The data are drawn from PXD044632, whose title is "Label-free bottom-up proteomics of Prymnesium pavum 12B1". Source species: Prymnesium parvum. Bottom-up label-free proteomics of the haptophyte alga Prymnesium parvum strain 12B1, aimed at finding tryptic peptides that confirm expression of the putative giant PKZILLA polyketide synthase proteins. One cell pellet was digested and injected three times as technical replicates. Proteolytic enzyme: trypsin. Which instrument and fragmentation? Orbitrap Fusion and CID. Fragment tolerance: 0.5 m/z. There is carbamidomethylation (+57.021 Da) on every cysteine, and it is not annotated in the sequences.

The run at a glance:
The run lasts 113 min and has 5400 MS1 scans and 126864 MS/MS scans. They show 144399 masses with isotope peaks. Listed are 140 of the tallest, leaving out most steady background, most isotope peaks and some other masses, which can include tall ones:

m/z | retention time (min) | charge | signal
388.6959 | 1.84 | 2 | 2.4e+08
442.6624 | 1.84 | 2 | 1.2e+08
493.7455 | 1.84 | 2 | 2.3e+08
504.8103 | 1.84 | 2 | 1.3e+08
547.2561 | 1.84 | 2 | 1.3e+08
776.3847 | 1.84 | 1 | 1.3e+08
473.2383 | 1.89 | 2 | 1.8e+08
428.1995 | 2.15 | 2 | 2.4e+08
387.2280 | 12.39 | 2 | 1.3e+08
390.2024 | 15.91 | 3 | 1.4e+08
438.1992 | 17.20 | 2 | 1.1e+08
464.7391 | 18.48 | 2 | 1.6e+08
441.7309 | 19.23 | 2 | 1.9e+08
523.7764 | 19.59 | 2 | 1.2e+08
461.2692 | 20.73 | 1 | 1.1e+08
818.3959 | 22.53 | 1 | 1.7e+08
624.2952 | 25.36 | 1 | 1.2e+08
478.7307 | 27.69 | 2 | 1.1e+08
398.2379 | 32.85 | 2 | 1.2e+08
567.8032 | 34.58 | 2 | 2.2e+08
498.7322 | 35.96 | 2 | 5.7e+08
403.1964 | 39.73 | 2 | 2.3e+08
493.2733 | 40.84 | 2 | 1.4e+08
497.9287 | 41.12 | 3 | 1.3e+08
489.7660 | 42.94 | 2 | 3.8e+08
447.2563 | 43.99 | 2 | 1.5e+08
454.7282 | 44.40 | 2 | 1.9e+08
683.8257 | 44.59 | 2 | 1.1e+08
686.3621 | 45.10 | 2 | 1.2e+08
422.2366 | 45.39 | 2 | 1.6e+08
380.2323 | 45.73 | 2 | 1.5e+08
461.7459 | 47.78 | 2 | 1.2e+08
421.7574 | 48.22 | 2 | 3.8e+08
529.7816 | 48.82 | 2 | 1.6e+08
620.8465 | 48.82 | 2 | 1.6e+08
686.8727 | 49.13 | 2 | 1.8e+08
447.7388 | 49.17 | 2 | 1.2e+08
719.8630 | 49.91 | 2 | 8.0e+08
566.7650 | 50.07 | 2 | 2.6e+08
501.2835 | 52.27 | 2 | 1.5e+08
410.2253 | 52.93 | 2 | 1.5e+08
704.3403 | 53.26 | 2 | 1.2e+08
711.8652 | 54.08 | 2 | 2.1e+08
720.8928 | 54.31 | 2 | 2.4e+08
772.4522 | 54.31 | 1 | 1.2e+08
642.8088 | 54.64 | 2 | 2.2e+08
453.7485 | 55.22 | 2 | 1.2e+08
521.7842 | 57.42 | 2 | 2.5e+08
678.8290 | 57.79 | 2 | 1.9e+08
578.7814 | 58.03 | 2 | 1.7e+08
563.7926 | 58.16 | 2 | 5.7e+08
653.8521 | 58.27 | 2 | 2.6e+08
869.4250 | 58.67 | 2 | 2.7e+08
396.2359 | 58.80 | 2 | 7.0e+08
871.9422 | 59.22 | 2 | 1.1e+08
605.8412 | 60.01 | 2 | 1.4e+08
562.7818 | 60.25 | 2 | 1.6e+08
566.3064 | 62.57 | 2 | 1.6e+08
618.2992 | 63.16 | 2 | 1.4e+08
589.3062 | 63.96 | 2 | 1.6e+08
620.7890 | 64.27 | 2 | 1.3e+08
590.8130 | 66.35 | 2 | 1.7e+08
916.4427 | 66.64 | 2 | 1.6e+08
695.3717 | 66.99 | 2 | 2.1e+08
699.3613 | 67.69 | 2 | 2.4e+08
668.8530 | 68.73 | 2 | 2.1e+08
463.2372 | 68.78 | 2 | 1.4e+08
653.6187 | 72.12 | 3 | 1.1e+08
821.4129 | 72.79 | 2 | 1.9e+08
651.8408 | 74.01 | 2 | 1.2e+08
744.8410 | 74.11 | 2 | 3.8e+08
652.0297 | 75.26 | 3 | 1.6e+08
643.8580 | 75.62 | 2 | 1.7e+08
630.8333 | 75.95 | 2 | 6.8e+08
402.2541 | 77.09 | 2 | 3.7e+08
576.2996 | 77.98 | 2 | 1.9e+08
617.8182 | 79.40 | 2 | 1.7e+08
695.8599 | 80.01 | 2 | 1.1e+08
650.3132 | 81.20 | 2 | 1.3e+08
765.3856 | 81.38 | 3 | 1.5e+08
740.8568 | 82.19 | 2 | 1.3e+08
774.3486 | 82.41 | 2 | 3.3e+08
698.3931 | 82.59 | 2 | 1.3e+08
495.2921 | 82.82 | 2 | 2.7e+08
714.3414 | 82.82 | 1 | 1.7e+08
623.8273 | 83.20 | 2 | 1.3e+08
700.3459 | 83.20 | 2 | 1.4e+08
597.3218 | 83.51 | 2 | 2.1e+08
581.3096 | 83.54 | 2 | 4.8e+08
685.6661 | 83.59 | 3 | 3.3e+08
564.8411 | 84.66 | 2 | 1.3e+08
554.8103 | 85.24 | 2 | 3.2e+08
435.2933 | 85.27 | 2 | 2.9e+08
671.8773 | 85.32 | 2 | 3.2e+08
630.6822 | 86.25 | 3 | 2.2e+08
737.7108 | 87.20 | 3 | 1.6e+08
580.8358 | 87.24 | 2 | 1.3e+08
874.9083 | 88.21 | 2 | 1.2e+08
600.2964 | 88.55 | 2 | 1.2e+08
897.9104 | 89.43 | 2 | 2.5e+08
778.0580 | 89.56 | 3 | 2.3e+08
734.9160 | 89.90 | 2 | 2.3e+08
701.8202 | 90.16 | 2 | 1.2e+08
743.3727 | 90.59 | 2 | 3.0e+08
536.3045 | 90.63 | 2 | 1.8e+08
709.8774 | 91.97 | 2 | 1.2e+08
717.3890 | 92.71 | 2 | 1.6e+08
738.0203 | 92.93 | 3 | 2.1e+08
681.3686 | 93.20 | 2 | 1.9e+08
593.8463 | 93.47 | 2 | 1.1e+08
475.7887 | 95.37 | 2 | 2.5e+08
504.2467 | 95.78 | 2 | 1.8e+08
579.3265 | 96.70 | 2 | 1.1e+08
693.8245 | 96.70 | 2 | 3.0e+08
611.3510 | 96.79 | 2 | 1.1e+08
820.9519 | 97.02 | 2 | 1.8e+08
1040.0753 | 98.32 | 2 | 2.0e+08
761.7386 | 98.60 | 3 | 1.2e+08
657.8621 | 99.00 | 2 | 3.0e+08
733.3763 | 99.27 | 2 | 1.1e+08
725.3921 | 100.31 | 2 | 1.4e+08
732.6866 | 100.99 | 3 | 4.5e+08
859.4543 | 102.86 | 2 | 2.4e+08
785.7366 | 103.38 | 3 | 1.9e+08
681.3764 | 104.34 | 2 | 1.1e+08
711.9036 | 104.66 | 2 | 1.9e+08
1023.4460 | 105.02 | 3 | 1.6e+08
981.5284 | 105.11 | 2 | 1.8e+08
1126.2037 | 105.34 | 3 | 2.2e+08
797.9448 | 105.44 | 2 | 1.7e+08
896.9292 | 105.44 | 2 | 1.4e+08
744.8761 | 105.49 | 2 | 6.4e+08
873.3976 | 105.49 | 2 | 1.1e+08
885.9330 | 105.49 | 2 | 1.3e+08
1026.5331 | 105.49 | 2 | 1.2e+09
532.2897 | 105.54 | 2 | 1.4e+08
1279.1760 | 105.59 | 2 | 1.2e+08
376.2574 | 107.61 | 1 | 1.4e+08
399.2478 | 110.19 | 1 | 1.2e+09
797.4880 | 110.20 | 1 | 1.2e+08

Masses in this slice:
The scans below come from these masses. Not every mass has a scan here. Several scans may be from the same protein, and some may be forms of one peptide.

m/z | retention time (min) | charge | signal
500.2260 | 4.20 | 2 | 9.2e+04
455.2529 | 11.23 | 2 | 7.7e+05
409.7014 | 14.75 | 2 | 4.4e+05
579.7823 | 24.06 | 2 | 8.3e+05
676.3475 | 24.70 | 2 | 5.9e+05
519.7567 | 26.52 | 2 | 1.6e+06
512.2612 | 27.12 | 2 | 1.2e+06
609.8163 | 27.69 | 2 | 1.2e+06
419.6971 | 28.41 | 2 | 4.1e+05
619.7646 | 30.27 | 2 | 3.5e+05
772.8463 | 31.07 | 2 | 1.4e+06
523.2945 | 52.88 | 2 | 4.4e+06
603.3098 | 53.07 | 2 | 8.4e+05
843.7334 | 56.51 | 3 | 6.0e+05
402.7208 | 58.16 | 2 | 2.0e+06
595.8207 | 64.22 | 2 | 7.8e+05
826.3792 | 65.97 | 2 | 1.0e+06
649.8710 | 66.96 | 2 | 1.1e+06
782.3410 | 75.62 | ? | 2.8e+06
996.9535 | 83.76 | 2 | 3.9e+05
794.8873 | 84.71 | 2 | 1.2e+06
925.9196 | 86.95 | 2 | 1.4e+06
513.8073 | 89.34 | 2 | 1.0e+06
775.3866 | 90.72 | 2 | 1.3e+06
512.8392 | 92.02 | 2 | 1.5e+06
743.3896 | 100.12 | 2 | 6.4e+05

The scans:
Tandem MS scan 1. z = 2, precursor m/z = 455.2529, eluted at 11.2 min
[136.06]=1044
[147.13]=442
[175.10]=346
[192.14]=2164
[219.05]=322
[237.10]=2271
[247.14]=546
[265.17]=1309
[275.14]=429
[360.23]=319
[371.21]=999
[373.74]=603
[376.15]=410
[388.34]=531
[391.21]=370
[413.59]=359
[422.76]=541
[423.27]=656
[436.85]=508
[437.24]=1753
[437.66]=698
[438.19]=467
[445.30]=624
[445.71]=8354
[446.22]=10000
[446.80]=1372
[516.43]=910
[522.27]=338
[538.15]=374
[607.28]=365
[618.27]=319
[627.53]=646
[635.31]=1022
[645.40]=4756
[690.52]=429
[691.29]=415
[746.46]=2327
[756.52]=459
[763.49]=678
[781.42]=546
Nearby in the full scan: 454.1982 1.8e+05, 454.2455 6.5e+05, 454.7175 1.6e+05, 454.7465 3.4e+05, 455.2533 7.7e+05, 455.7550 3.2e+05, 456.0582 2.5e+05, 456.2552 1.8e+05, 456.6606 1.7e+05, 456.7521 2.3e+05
Peak labels: 147.13 y1, 237.10 a2, 247.14 b2-18, 265.17 b2, 275.14 y2, 371.21 y3-17, 376.15 b3-18, 388.34 y3, 446.22 prec-18^2+, 516.43 y4, 522.27 b4, 618.27 b5-17, 635.31 b5, 645.40 y5, 746.46 y6, 763.49 b6
Best hit: YTEQLKK
Match probability: 0.99
From: Charged multivesicular body protein 5 (AB1Y20_005588, A0AB34J567)

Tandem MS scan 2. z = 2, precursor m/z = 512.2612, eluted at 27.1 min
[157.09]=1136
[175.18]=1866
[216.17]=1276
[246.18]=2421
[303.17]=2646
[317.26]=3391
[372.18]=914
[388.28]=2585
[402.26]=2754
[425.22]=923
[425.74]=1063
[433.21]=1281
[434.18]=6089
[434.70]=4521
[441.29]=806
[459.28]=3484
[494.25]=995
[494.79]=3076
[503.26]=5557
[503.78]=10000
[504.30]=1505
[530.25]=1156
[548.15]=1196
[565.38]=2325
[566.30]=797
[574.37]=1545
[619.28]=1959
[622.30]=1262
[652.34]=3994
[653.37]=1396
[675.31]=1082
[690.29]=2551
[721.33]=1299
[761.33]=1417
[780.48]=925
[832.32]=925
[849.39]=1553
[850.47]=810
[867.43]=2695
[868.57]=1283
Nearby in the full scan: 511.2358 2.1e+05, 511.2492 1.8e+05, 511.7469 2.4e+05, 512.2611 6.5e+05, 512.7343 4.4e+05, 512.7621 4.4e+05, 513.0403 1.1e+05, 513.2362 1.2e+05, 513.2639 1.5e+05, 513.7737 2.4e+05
Peak labels: 157.09 b2, 175.18 y1, 216.17 a3, 303.17 y2, 372.18 b4, 402.26 y3, 434.18 y7^2+, 441.29 b5-18, 459.28 b5, 503.26 prec-18^2+, 565.38 y4, 566.30 y4 isotope, 622.30 b6, 652.34 y5, 653.37 y5 isotope, 721.33 b7, 780.48 y6, 832.32 b8-17, 849.39 b8, 850.47 b8 isotope, 867.43 y7, 868.57 y7 isotope
Best hit: GVSQSYVQR
Match probability: 0.99
From: H(+)-exporting diphosphatase (AB1Y20_016671, A0AB34IAJ1)

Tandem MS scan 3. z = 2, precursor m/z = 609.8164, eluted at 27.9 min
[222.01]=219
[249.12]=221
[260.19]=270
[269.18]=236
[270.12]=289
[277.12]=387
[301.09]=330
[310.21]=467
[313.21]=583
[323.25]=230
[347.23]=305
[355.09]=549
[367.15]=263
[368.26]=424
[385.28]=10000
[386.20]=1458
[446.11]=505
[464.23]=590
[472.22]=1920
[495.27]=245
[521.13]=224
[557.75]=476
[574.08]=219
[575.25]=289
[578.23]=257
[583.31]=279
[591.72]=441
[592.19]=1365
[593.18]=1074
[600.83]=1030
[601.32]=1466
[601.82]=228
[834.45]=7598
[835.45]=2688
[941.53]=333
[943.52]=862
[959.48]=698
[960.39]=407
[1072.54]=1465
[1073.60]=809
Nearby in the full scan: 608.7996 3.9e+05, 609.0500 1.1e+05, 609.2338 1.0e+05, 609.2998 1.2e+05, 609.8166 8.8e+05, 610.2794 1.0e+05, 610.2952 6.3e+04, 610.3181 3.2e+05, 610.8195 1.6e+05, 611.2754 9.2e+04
Peak labels: 260.19 y2, 270.12 b2, 347.23 y3, 367.15 b3-18, 368.26 b3-17, 385.28 b3, 386.20 b3 isotope, 464.23 b4-18, 583.31 a5, 600.83 prec-18^2+, 834.45 y8, 835.45 y8 isotope, 941.53 b9-18, 959.48 b9, 960.39 b9 isotope, 1072.54 b10, 1073.60 b10 isotope
Best hit: RLDPESSSSLK
Match probability: 0.99
From: H(+)-exporting diphosphatase (AB1Y20_016671, A0AB34IAJ1)

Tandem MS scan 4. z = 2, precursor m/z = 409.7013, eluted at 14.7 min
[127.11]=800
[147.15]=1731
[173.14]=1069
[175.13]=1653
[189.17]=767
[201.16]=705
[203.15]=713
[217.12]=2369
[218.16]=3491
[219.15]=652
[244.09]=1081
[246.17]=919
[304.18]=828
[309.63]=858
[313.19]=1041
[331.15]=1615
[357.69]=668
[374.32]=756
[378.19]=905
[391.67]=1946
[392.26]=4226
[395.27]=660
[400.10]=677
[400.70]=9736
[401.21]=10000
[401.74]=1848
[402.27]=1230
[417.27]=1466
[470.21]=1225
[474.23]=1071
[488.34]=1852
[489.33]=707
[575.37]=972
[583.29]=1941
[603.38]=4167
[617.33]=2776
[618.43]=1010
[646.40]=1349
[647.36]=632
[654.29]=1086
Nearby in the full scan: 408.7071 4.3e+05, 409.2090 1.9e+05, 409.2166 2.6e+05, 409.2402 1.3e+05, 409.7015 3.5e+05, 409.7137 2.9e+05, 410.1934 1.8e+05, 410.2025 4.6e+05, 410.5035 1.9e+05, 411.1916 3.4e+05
Peak labels: 173.14 b2, 175.13 y1, 244.09 b3, 304.18 y2, 313.19 b4-18, 331.15 b4, 400.70 prec-18^2+, 417.27 y3, 488.34 y4, 489.33 y4 isotope, 575.37 y5, 646.40 y6, 647.36 y6 isotope
Best hit: GDASAIER
Match probability: 0.99
From: SnoaL-like domain-containing protein (AB1Y20_006918, A0AB34IZQ2)

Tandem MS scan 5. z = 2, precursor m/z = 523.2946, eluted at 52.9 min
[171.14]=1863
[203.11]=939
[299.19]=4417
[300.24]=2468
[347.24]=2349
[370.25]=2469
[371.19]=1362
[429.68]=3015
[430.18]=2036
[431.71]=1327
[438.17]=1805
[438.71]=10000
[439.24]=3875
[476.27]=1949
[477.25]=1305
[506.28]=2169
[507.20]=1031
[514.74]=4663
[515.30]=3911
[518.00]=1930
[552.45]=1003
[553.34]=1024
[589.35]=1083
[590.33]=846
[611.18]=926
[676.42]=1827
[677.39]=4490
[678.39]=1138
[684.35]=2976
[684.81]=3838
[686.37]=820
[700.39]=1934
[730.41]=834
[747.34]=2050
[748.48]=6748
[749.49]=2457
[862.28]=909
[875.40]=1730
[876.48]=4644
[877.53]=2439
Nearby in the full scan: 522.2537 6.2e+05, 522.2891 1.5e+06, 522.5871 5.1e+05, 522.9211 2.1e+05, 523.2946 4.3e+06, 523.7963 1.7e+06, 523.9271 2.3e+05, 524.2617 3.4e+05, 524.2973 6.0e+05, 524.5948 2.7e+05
Peak labels: 171.14 b2, 299.19 b3, 347.24 y3, 370.25 b4, 438.71 y8^2+, 439.24 b5-18, 476.27 y4, 514.74 prec-18^2+, 553.34 b6-17, 589.35 y5, 676.42 y6, 730.41 y7-17, 747.34 y7, 875.40 y8
Best hit: AVQASIESLK
Match probability: 0.99
From: Uncharacterized protein (AB1Y20_016541, A0AB34IA24)

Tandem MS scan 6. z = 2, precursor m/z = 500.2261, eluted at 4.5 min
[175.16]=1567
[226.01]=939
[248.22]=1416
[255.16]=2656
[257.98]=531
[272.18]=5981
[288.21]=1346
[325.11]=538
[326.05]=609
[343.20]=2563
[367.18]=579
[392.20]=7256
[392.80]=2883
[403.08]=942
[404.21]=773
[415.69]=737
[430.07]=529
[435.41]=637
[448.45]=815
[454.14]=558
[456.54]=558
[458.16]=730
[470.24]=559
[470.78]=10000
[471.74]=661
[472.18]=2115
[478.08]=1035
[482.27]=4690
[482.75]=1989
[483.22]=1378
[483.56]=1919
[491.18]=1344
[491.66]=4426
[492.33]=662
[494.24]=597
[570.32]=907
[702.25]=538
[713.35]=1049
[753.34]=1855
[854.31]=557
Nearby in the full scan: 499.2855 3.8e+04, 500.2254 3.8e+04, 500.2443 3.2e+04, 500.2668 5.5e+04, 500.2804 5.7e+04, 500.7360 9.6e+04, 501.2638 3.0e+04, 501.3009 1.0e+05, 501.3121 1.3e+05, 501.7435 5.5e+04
Peak labels: nothing assigned
Best hit: unknown

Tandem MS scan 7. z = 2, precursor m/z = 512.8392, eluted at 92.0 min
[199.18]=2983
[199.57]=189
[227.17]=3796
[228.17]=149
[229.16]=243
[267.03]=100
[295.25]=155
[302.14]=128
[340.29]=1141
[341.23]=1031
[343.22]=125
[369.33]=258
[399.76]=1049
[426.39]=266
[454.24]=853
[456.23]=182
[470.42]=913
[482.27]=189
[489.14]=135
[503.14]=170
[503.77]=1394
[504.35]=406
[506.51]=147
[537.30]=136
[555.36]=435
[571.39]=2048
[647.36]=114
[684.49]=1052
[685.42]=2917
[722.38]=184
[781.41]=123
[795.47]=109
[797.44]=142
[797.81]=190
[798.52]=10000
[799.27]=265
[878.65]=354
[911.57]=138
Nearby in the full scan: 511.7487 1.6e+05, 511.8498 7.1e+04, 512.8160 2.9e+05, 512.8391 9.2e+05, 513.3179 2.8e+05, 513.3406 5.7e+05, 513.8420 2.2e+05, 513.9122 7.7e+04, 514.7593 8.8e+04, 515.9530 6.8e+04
Peak labels: 199.18 a2, 227.17 b2, 341.23 b3, 399.76 y7^2+, 426.39 a4, 454.24 b4, 470.42 y4, 503.77 prec-18^2+, 555.36 b5, 571.39 y5, 684.49 y6, 798.52 y7, 878.65 b8
Best hit: IINLTPLIK
Match probability: 0.99
From: Cytochrome b5 domain-containing protein 1 (AB1Y20_001023, A0AB34KBE6)

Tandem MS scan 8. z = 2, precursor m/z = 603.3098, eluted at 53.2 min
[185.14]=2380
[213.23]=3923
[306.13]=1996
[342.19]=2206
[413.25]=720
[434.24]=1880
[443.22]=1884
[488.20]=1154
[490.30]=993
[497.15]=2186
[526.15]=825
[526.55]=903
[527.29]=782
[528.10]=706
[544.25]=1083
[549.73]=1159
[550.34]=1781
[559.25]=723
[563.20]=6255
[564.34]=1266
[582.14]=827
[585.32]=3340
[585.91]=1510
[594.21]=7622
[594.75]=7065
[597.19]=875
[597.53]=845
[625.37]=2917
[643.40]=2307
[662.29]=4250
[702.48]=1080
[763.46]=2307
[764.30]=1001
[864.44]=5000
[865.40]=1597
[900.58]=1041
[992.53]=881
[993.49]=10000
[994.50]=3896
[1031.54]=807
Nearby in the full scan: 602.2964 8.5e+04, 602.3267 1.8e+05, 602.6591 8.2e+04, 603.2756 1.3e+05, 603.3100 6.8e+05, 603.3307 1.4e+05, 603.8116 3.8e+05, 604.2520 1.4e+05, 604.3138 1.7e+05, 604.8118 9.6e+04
Peak labels: 185.14 a2, 213.23 b2, 306.13 y2, 342.19 b3, 434.24 y3, 443.22 b4, 488.20 y8-18^2+, 497.15 y8^2+, 544.25 b5, 563.20 y4, 564.34 y4 isotope, 594.21 prec-18^2+, 625.37 b6-18, 643.40 b6, 662.29 y5, 763.46 y6, 764.30 y6 isotope, 864.44 y7, 865.40 y7 isotope, 900.58 b8, 993.49 y8, 994.50 y8 isotope, 1031.54 b9
Best hit: LVETTVEQMR
Match probability: 0.99
From: Synergin gamma C-terminal domain-containing protein (AB1Y20_015176, A0AB34K019)

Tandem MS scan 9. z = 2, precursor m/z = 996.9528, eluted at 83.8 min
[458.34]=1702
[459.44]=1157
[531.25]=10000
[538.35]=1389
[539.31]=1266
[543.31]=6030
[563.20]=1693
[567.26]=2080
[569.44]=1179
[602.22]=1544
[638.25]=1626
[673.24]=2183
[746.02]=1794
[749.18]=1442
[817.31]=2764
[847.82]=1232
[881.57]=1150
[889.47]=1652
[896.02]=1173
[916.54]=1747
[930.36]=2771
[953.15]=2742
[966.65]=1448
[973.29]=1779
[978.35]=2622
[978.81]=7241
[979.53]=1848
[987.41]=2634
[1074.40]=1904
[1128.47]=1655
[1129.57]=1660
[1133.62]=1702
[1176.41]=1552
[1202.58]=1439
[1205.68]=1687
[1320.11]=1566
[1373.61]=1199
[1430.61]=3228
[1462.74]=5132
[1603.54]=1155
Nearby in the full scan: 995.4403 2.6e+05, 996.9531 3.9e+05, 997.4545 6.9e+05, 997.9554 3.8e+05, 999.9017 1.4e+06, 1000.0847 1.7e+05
Peak labels: 531.25 y4, 563.20 b4, 602.22 y5, 673.24 y6, 817.31 y8, 916.54 b8, 930.36 y9, 1176.41 b10, 1205.68 y11, 1373.61 b13-18, 1430.61 y14, 1462.74 b14
Best hit: IECCPGAQFLGSAAPVCR
Match probability: 0.90
From: NADP-dependent oxidoreductase domain-containing protein (AB1Y20_007674, A0AB34IVQ2)

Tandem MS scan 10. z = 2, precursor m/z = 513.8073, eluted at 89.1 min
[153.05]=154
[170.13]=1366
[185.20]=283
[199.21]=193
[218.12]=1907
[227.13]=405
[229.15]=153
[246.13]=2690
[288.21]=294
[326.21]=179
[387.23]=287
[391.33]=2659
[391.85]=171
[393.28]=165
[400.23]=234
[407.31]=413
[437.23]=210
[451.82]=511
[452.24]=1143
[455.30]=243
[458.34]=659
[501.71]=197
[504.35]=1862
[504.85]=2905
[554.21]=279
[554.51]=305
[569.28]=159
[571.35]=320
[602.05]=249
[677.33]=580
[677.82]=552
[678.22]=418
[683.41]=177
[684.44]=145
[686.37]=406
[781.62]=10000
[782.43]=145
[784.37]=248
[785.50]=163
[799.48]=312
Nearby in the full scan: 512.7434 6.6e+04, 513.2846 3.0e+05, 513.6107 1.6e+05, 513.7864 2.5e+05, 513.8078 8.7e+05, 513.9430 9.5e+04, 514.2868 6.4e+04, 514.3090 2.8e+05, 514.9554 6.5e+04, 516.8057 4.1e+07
Peak labels: 218.12 a2, 246.13 b2, 288.21 y2, 387.23 y3, 391.33 y7^2+, 458.34 y4, 504.85 prec-18^2+, 569.28 b5, 571.35 y5, 781.62 y7, 782.43 y7 isotope
Best hit: NMPLIAVIR
Match probability: 0.99
From: Uncharacterized protein (AB1Y20_016541, A0AB34IA24)

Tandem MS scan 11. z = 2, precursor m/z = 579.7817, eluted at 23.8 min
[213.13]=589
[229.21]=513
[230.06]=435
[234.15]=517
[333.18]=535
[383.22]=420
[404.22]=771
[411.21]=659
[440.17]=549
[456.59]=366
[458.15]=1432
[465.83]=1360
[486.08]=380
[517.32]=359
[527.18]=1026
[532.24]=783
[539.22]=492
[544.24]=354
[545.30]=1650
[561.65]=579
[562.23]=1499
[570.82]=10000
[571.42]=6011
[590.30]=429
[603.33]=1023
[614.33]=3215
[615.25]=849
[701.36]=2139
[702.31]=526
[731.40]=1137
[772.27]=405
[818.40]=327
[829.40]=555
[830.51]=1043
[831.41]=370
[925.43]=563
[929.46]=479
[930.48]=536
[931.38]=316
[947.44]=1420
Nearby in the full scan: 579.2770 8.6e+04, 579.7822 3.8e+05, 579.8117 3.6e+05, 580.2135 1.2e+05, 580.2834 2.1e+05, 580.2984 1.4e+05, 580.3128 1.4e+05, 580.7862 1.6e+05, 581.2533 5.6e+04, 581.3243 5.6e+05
Peak labels: 229.21 b2, 234.15 y2, 440.17 b5-18, 458.15 b5, 465.83 y10^2+, 517.32 y5, 527.18 b6-18, 545.30 b6, 570.82 prec-18^2+, 614.33 y6, 615.25 y6 isotope, 701.36 y7, 702.31 y7 isotope, 829.40 y9, 925.43 b10, 930.48 y10, 931.38 y10 isotope
Best hit: LDTGASPPADSK
Match probability: 0.99
From: Band 7 domain-containing protein (AB1Y20_005314, A0AB34J5H4)

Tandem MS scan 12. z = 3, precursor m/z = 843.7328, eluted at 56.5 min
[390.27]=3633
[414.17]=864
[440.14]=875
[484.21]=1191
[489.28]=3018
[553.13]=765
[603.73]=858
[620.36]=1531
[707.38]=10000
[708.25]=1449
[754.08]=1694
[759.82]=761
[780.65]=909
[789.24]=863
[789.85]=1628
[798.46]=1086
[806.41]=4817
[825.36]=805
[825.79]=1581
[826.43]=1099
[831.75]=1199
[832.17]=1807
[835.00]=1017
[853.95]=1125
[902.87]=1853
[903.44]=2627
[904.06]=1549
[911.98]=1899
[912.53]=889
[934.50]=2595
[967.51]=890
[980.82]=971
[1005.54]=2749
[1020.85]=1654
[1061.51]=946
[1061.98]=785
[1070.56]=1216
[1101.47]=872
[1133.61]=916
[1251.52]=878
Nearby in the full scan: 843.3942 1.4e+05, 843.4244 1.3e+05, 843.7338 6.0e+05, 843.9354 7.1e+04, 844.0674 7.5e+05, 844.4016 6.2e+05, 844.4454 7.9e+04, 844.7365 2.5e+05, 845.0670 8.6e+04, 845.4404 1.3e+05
Peak labels: 390.27 y3, 440.14 b4-17, 489.28 y4, 553.13 b5-17, 620.36 y5, 707.38 y6, 708.25 y6 isotope, 754.08 b13-18^2+, 789.85 b14-17^2+ or b14-18^2+, 798.46 b14^2+, 806.41 y7, 911.98 b16^2+, 934.50 y8, 980.82 y17^2+, 1005.54 y9, 1020.85 b18^2+, 1061.51 b19-18^2+, 1070.56 b19^2+, 1101.47 y19^2+, 1133.61 y10, 1251.52 b11-17
Best hit: QQAELETTHTEQQAQVSMVSQR
Match probability: 0.90
From: Band 7 domain-containing protein (AB1Y20_005314, A0AB34J5H4)

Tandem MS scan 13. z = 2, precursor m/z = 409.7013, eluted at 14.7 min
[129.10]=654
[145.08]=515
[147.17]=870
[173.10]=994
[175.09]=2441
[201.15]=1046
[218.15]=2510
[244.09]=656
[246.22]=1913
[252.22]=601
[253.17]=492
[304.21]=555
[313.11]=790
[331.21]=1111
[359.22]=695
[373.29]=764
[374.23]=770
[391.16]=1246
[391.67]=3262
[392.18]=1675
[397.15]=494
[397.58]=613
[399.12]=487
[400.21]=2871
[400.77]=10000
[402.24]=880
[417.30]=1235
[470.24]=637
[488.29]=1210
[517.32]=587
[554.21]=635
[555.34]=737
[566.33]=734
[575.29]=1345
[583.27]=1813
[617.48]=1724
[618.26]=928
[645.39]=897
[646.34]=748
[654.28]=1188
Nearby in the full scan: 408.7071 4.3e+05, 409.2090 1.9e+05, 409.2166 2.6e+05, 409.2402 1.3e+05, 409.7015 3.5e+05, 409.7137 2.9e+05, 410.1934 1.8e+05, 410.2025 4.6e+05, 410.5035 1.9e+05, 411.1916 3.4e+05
The same precursor as scan 4 and at about the same time. Recurring here: that scan's b2, b3, b4, y1, y2, y3, y4 and y5.
Peak labels: 145.08 a2, 173.10 b2, 175.09 y1, 244.09 b3, 304.21 y2, 313.11 b4-18, 331.21 b4, 374.23 a5, 400.21 y3-17, 400.77 prec-18^2+, 402.24 b5, 417.30 y3, 470.24 y4-18, 488.29 y4, 575.29 y5
Best hit: GDASAIER
Match probability: 0.99
From: SnoaL-like domain-containing protein (AB1Y20_006918, A0AB34IZQ2)

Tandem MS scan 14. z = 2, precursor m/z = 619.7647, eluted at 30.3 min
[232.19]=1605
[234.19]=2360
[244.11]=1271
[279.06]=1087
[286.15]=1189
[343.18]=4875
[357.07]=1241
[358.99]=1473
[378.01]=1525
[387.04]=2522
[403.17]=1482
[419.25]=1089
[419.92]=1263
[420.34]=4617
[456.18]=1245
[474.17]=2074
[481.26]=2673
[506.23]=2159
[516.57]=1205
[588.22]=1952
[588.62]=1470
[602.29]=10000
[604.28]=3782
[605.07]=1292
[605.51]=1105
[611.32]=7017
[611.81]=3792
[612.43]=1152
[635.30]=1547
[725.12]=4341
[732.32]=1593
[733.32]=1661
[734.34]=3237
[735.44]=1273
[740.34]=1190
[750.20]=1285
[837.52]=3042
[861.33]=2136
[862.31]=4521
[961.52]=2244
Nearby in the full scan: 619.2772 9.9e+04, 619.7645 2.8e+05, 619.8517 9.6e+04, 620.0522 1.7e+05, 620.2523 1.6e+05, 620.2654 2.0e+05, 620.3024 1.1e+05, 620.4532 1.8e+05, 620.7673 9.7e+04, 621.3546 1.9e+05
Peak labels: 232.19 y2, 279.06 b2, 343.18 y3-17, 506.23 b4, 604.28 y5, 635.30 b5, 732.32 b6-18, 733.32 y6, 750.20 b6, 861.33 y7, 862.31 b7-17
Best hit: YDVQEDEQGR
Match probability: 0.99
From: RING-type E3 ubiquitin transferase (AB1Y20_003868, A0AB34J660)

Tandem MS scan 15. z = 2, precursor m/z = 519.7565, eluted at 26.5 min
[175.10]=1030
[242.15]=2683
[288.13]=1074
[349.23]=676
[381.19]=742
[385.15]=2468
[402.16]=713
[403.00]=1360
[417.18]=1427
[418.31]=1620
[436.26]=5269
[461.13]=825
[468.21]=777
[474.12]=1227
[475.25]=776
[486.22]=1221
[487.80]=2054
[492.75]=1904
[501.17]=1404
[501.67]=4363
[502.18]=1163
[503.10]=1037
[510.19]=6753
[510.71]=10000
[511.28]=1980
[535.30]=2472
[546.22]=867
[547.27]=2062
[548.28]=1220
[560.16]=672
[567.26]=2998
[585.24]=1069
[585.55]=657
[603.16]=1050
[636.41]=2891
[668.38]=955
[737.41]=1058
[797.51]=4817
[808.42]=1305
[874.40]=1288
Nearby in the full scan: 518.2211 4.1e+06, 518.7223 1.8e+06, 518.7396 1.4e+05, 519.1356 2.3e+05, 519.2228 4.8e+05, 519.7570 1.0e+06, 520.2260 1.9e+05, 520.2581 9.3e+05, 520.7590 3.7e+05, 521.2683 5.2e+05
Peak labels: 349.23 y3, 385.15 b4-18, 418.31 y4-18, 436.26 y4, 486.22 b5-18, 510.71 prec-18^2+, 535.30 y5, 585.24 b6-18, 603.16 b6, 636.41 y6, 737.41 y7, 808.42 y8, 874.40 b9-18
Best hit: ETATTVSAMK
Match probability: 0.99
From: Charged multivesicular body protein 5 (AB1Y20_005588, A0AB34J567)

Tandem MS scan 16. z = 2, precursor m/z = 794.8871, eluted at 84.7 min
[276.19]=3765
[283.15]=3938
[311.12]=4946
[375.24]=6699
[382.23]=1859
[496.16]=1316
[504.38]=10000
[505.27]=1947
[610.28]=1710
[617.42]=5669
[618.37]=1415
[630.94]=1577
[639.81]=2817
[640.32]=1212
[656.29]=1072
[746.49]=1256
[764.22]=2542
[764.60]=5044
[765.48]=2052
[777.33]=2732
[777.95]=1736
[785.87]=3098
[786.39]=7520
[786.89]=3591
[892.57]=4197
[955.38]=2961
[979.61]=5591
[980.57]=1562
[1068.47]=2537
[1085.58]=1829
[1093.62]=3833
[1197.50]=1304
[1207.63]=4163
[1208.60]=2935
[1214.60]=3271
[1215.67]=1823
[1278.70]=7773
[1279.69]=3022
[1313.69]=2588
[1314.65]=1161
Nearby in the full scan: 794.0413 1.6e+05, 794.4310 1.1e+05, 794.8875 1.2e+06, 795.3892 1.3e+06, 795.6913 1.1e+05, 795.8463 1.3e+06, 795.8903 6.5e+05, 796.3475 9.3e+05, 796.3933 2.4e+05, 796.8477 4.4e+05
Peak labels: 276.19 y2, 283.15 a2, 311.12 b2, 375.24 y3, 382.23 b3, 496.16 b4, 504.38 y4, 505.27 y4 isotope, 610.28 b5, 617.42 y5, 618.37 y5 isotope, 630.94 y11-18^2+, 639.81 y11^2+, 746.49 y6-18, 764.60 y6, 765.48 y6 isotope, 785.87 prec-18^2+, 892.57 y7, 955.38 b8-17, 979.61 y8, 980.57 y8 isotope, 1068.47 b9-17, 1085.58 b9, 1093.62 y9, 1197.50 b10-17, 1207.63 y10, 1208.60 y10 isotope, 1214.60 b10, 1215.67 b10 isotope, 1278.70 y11, 1279.69 y11 isotope, 1313.69 b11, 1314.65 b11 isotope
Best hit: YFANNSQFLEVTR
Match probability: 0.99
From: Band 7 domain-containing protein (AB1Y20_005314, A0AB34J5H4)

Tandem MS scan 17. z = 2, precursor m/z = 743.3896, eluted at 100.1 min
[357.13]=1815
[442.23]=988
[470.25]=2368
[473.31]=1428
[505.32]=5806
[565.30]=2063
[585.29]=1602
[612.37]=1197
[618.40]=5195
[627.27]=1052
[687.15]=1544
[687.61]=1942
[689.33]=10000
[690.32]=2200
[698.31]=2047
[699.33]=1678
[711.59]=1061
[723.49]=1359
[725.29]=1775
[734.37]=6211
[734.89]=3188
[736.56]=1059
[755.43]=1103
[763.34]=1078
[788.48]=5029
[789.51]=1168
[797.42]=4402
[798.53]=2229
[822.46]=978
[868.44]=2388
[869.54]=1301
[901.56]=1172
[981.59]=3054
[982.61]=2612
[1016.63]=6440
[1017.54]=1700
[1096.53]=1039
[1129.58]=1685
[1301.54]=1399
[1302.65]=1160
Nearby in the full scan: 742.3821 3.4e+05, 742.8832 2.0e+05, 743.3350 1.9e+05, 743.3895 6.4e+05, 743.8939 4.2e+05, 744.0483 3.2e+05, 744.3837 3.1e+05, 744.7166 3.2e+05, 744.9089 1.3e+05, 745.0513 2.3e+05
Peak labels: 357.13 b4, 442.23 a5, 470.25 b5, 505.32 y5, 565.30 y11^2+, 585.29 b6, 618.40 y6, 689.33 y7, 690.32 y7 isotope, 698.31 b7, 734.37 prec-18^2+, 788.48 y8, 789.51 y8 isotope, 797.42 b8, 798.53 b8 isotope, 868.44 b9, 869.54 b9 isotope, 901.56 y9, 981.59 b10, 1016.63 y10, 1017.54 y10 isotope, 1096.53 b11, 1129.58 y11, 1301.54 y13, 1302.65 y13 isotope
Best hit: AIDGIDLVALDADGK
Match probability: 0.99
From: SnoaL-like domain-containing protein (AB1Y20_006918, A0AB34IZQ2)

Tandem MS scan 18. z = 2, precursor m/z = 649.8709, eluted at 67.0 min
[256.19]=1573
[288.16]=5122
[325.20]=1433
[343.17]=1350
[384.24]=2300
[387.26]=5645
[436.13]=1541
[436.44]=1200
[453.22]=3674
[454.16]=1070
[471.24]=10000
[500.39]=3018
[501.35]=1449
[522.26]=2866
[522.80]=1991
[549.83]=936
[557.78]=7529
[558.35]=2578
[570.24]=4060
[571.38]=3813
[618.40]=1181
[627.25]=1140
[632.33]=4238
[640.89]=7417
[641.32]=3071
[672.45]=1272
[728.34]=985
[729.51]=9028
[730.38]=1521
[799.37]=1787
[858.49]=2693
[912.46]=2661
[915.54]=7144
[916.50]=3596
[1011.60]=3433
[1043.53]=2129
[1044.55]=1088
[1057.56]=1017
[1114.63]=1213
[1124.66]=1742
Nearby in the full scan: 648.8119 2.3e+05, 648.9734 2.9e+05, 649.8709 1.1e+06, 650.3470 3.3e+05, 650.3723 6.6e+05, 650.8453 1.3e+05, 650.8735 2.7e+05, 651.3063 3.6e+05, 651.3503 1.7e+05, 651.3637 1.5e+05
Peak labels: 256.19 b3, 288.16 y2, 384.24 b4, 387.26 y3, 500.39 y4, 522.26 y10^2+, 557.78 y11^2+, 570.24 b6, 627.25 b7, 640.89 prec-18^2+, 672.45 y6, 728.34 b8, 729.51 y7, 730.38 y7 isotope, 799.37 b9, 858.49 y8, 912.46 b10, 915.54 y9, 916.50 y9 isotope, 1011.60 b11, 1043.53 y10, 1044.55 y10 isotope, 1114.63 y11, 1124.66 b12
Best hit: ALAQGEGTALVIR
Match probability: 0.99
From: Uncharacterized protein (AB1Y20_018452, A0AB34JND3)

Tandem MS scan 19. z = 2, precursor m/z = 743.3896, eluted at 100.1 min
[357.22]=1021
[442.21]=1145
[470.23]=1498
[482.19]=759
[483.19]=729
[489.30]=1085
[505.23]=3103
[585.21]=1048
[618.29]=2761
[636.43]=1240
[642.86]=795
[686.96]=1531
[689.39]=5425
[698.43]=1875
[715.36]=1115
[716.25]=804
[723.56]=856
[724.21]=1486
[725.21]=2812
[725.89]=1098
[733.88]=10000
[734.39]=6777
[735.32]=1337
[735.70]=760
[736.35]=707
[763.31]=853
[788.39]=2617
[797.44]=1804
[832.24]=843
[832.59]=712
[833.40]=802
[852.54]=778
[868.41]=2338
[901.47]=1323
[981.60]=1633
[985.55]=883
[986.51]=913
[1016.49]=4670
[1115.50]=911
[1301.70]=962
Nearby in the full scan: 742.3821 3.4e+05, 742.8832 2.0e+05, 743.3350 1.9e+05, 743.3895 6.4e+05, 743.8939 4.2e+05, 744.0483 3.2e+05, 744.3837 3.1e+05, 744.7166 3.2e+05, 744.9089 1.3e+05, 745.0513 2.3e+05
Same precursor as scan 17 and at about the same time. Shared peaks include that scan's b10, y5, y6, y7, y8, y9, y10 and y13.
Peak labels: 357.22 b4, 442.21 a5, 470.23 b5, 505.23 y5, 585.21 b6, 618.29 y6, 689.39 y7, 698.43 b7, 734.39 prec-18^2+, 788.39 y8, 797.44 b8, 868.41 b9, 901.47 y9, 981.60 b10, 1016.49 y10, 1301.70 y13
Best hit: AIDGIDLVALDADGK
Match probability: 0.99
From: SnoaL-like domain-containing protein (AB1Y20_006918, A0AB34IZQ2)

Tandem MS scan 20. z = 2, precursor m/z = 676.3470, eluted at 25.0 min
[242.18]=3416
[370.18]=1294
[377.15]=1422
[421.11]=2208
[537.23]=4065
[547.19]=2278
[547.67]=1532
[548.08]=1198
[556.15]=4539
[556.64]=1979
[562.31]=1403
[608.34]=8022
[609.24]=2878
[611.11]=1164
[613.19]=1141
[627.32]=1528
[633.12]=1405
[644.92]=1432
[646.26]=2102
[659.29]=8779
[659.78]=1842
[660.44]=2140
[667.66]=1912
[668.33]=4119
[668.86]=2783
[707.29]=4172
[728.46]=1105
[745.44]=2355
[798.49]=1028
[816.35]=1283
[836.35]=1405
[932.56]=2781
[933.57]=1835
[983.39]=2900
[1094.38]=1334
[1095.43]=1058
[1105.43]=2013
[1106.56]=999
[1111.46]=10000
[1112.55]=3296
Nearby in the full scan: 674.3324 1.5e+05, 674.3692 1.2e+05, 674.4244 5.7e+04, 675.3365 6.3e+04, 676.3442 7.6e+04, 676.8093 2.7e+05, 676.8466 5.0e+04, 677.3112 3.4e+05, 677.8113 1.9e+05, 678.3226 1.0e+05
Peak labels: nothing assigned
Best hit: unknown

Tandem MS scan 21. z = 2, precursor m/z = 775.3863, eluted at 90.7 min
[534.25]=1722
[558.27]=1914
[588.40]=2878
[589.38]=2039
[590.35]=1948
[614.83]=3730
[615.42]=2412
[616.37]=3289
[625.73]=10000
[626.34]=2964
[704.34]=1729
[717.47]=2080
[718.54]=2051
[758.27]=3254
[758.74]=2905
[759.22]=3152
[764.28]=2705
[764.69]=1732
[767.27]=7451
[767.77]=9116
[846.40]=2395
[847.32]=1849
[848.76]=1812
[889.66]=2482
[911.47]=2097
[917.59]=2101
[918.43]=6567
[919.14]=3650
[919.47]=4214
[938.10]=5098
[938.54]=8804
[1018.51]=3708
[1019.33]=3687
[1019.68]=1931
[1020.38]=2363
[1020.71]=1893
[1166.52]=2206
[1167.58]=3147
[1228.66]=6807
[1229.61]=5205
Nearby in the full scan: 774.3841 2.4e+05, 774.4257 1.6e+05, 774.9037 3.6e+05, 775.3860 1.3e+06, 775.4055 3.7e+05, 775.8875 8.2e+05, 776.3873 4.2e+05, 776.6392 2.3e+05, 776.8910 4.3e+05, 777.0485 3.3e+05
Peak labels: 588.40 y6, 615.42 b6-18, 704.34 b7, 717.47 y7, 767.27 prec-17^2+, 846.40 y8, 917.59 y9, 1018.51 y10
Best hit: VGLDFTAEEGEALAK
Match probability: 0.90
From: Endoribonuclease L-PSP/chorismate mutase-like domain-containing protein (AB1Y20_018326, A0AB34JNG7)

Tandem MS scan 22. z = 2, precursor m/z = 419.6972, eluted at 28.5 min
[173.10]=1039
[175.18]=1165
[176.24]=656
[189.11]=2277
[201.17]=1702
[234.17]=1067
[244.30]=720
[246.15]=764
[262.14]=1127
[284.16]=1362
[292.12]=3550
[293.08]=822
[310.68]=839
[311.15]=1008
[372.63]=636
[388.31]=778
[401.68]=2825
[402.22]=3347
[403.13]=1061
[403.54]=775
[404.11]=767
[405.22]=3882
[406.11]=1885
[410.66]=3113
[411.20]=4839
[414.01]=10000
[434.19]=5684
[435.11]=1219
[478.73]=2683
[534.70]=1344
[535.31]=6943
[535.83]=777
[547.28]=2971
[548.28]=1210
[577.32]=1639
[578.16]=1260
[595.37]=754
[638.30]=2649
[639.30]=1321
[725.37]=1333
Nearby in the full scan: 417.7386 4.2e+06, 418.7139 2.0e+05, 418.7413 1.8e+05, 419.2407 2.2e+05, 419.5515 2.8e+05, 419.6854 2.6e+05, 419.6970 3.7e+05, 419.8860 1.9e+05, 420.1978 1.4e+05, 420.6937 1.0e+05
Peak labels: nothing assigned
Best hit: unassigned

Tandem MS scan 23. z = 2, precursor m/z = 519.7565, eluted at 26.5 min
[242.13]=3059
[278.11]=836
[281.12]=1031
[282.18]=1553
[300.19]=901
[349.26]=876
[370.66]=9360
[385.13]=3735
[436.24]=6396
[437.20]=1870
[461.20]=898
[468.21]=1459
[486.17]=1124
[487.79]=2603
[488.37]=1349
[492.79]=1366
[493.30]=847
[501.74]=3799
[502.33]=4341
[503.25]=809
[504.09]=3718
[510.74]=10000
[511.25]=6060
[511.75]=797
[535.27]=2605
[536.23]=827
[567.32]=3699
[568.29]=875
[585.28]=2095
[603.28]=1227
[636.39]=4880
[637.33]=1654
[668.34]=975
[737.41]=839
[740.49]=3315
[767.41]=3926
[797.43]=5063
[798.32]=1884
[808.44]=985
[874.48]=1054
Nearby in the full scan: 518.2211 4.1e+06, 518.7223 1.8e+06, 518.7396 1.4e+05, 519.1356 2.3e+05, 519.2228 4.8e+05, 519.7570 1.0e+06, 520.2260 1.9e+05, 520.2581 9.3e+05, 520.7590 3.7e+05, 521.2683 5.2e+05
The same precursor as scan 15 and at about the same time. The peaks in common include that scan's b6, y3, y4, y5, y6, y7 and y8.
Peak labels: 278.11 y2, 349.26 y3, 385.13 b4-18, 436.24 y4, 437.20 y4 isotope, 486.17 b5-18, 504.09 b5, 510.74 prec-18^2+, 535.27 y5, 536.23 y5 isotope, 585.28 b6-18, 603.28 b6, 636.39 y6, 637.33 y6 isotope, 737.41 y7, 808.44 y8
Best hit: ETATTVSAMK
Match probability: 0.99
From: Charged multivesicular body protein 5 (AB1Y20_005588, A0AB34J567)

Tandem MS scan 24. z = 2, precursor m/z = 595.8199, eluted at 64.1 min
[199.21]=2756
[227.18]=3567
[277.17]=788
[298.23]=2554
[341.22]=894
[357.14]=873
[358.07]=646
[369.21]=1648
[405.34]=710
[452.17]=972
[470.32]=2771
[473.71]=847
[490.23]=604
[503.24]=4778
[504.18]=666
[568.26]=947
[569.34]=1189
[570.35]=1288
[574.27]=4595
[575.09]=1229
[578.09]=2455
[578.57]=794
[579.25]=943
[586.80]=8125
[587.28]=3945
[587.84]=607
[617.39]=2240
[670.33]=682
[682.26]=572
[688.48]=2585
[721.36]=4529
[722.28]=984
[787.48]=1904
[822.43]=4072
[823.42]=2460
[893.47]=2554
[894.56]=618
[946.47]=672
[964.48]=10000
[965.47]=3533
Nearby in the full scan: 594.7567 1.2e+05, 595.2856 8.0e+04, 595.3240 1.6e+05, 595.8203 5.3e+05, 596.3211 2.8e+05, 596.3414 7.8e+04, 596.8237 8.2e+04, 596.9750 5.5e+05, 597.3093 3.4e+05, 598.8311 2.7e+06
Peak labels: 199.21 a2, 227.18 b2, 298.23 b3, 341.22 a4, 369.21 b4, 452.17 b5-18, 470.32 b5, 473.71 y10-18^2+, 503.24 y5, 504.18 y5 isotope, 574.27 y6, 575.09 y6 isotope, 586.80 prec-18^2+, 617.39 b6, 670.33 b7-18, 688.48 b7, 721.36 y7, 722.28 y7 isotope, 822.43 y8, 823.42 y8 isotope, 893.47 y9, 894.56 y9 isotope, 946.47 y10-18, 964.48 y10, 965.47 y10 isotope
Best hit: LIAATFAPDGSK
Match probability: 0.99
From: Uncharacterized protein (AB1Y20_003133, A0AB34JB65)

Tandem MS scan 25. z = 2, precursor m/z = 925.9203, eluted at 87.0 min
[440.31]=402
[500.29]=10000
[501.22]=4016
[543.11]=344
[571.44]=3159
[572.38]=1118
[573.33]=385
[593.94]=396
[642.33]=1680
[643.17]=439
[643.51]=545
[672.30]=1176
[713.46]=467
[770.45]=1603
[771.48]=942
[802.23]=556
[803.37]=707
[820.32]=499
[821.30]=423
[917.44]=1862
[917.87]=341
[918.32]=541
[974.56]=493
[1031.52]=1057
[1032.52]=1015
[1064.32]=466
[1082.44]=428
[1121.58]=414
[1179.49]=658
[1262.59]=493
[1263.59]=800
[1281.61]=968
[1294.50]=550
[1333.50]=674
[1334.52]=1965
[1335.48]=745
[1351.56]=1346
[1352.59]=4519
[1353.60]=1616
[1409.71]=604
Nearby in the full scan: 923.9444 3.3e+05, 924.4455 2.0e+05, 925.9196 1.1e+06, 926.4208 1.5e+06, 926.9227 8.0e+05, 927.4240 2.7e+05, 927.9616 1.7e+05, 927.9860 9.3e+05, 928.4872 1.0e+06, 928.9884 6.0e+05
Peak labels: 500.29 y6, 501.22 y6 isotope, 571.44 y7, 572.38 y7 isotope, 642.33 y8, 643.17 y8 isotope, 713.46 y9, 770.45 y10, 771.48 y10 isotope, 802.23 b9-18, 803.37 b9-17, 820.32 b9, 917.44 y11, 974.56 y12, 1031.52 y13, 1262.59 b15-18, 1333.50 b16-18, 1351.56 b16
Best hit: GGGLSADDFGGFGAAAPGGGGR
Match probability: 0.90
From: Synergin gamma C-terminal domain-containing protein (AB1Y20_015176, A0AB34K019)

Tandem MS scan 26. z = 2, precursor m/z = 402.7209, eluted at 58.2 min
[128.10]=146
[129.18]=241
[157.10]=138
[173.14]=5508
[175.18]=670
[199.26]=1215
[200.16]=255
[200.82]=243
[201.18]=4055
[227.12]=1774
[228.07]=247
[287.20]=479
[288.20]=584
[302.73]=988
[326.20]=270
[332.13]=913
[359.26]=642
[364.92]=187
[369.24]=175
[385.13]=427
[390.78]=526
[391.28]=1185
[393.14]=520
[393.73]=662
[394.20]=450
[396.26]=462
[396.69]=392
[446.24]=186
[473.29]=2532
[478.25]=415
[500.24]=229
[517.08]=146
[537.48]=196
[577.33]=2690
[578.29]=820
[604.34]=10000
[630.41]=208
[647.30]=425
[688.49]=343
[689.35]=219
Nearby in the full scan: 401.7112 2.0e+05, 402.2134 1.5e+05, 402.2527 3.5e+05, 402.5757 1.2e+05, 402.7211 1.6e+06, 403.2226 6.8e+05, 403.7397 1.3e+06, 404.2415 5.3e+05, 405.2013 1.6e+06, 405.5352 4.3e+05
Peak labels: 157.10 y1-18, 173.14 a2, 175.18 y1, 201.18 b2, 288.20 y2, 302.73 y5^2+, 332.13 b3, 359.26 y3, 393.73 prec-18^2+, 446.24 b4, 473.29 y4, 500.24 b5-17, 604.34 y5, 630.41 b6
Best hit: SLMNALR
Match probability: 0.99
From: Band 7 domain-containing protein (AB1Y20_005314, A0AB34J5H4)

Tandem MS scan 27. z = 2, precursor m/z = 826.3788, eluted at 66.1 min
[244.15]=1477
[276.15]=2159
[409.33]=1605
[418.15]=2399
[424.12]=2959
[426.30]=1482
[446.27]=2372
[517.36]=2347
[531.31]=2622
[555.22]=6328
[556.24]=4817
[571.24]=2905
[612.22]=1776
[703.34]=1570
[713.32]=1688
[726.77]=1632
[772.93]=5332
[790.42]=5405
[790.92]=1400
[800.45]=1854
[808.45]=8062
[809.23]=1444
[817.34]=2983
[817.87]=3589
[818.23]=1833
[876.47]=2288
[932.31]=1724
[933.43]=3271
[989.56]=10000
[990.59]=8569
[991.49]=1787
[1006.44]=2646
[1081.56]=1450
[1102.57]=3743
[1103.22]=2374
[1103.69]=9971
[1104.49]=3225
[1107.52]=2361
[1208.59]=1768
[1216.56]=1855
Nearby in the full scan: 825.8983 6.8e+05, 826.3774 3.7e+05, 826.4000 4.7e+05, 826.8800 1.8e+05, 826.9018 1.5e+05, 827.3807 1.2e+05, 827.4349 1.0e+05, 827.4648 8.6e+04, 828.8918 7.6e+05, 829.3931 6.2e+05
Peak labels: 244.15 y2-17, 426.30 b5-18, 517.36 a6, 571.24 y4, 703.34 b8, 800.45 b9-17, 932.31 y7-17, 1006.44 y8, 1081.56 b11, 1107.52 y9, 1208.59 y10, 1216.56 a12
Best hit: SAVDATTGNTYYFNK
Match probability: 0.90
From: WW domain-containing protein (AB1Y20_001848, A0AB34KCJ4)

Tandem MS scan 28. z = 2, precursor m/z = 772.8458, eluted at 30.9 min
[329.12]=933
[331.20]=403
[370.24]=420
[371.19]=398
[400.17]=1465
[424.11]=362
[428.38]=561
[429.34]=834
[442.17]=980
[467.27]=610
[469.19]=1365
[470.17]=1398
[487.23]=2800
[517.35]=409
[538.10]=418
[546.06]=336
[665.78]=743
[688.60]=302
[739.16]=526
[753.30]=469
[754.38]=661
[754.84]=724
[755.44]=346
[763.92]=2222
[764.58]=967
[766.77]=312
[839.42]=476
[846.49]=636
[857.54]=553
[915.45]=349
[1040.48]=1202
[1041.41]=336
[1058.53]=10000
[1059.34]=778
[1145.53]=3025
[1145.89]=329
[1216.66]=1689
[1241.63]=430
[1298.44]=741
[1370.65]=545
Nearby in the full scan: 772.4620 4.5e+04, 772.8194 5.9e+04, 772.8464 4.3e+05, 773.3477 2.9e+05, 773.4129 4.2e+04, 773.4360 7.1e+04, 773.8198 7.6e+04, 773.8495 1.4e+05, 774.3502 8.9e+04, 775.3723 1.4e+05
Peak labels: 329.12 b3, 400.17 b4, 469.19 b5-18, 470.17 b5-17, 487.23 b5, 517.35 y4, 665.78 y13^2+, 763.92 prec-18^2+, 839.42 b9-18, 846.49 y8, 857.54 b9, 1040.48 y10-18, 1058.53 y10, 1059.34 y10 isotope, 1145.53 y11, 1216.66 y12, 1241.63 b13, 1370.65 b14
Best hit: DVNASPDGTGNNVER
Match probability: 0.99
From: Band 7 domain-containing protein (AB1Y20_005314, A0AB34J5H4)

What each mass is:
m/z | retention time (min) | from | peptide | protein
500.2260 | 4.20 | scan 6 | no label | -
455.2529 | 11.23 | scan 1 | YTEQLKK | Charged multivesicular body protein 5 (A0AB34J567)
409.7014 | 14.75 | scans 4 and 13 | GDASAIER | SnoaL-like domain-containing protein (A0AB34IZQ2)
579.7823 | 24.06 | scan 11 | LDTGASPPADSK | Band 7 domain-containing protein (A0AB34J5H4)
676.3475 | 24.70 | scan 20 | no label | -
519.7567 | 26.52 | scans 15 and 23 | ETATTVSAMK | Charged multivesicular body protein 5 (A0AB34J567)
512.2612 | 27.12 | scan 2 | GVSQSYVQR | H(+)-exporting diphosphatase (A0AB34IAJ1)
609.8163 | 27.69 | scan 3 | RLDPESSSSLK | H(+)-exporting diphosphatase (A0AB34IAJ1)
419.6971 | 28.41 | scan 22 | no label | -
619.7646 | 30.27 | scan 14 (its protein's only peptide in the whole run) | YDVQEDEQGR | RING-type E3 ubiquitin transferase (A0AB34J660) (rests on one peptide)
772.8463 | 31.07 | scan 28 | DVNASPDGTGNNVER | Band 7 domain-containing protein (A0AB34J5H4)
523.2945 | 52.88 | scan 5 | AVQASIESLK | Uncharacterized protein (A0AB34IA24)
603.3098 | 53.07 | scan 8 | LVETTVEQMR | Synergin gamma C-terminal domain-containing protein (A0AB34K019)
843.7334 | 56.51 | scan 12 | QQAELETTHTEQQAQVSMVSQR | Band 7 domain-containing protein (A0AB34J5H4)
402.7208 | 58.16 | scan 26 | SLMNALR | Band 7 domain-containing protein (A0AB34J5H4)
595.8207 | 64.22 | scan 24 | LIAATFAPDGSK | Uncharacterized protein (A0AB34JB65)
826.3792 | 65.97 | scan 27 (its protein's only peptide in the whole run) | SAVDATTGNTYYFNK | WW domain-containing protein (A0AB34KCJ4) (rests on one peptide)
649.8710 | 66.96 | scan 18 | ALAQGEGTALVIR | Uncharacterized protein (A0AB34JND3)
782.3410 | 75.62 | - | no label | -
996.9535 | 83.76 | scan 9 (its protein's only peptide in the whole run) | IECCPGAQFLGSAAPVCR | NADP-dependent oxidoreductase domain-containing protein (A0AB34IVQ2) (rests on one peptide)
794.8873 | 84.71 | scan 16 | YFANNSQFLEVTR | Band 7 domain-containing protein (A0AB34J5H4)
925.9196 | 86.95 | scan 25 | GGGLSADDFGGFGAAAPGGGGR | Synergin gamma C-terminal domain-containing protein (A0AB34K019)
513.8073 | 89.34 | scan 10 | NMPLIAVIR | Uncharacterized protein (A0AB34IA24)
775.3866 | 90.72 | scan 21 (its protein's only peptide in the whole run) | VGLDFTAEEGEALAK | Endoribonuclease L-PSP/chorismate mutase-like domain-containing protein (A0AB34JNG7) (rests on one peptide)
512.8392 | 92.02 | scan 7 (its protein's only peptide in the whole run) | IINLTPLIK | Cytochrome b5 domain-containing protein 1 (A0AB34KBE6) (rests on one peptide)
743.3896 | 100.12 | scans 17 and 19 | AIDGIDLVALDADGK | SnoaL-like domain-containing protein (A0AB34IZQ2)

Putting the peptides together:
- Scans 1, 15 and 23: 2 peptides of Charged multivesicular body protein 5 (AB1Y20_005588, A0AB34J567). These scans cover residues 45-51 and 101-110 of its 221 residues.
- Scans 2 and 3: 2 peptides of H(+)-exporting diphosphatase (AB1Y20_016671, A0AB34IAJ1). These scans cover residues 154-162 and 286-296 of its 544 residues.
- Scans 4, 13, 17 and 19: 2 peptides of SnoaL-like domain-containing protein (AB1Y20_006918, A0AB34IZQ2). These scans cover residues 72-79 and 148-162 of its 203 residues.
- Scans 5 and 10: 2 peptides of Uncharacterized protein (AB1Y20_016541, A0AB34IA24). These scans cover residues 81-90 and 108-116 of its 197 residues.
- Scans 8 and 25: 2 peptides of Synergin gamma C-terminal domain-containing protein (AB1Y20_015176, A0AB34K019). These scans cover residues 857-878 and 1572-1581 of its 1742 residues.
- Scans 11, 12, 16, 26 and 28: 5 peptides of Band 7 domain-containing protein (AB1Y20_005314, A0AB34J5H4). These scans cover residues 46-58, 108-122, 317-338 and 422-440 of its 443 residues.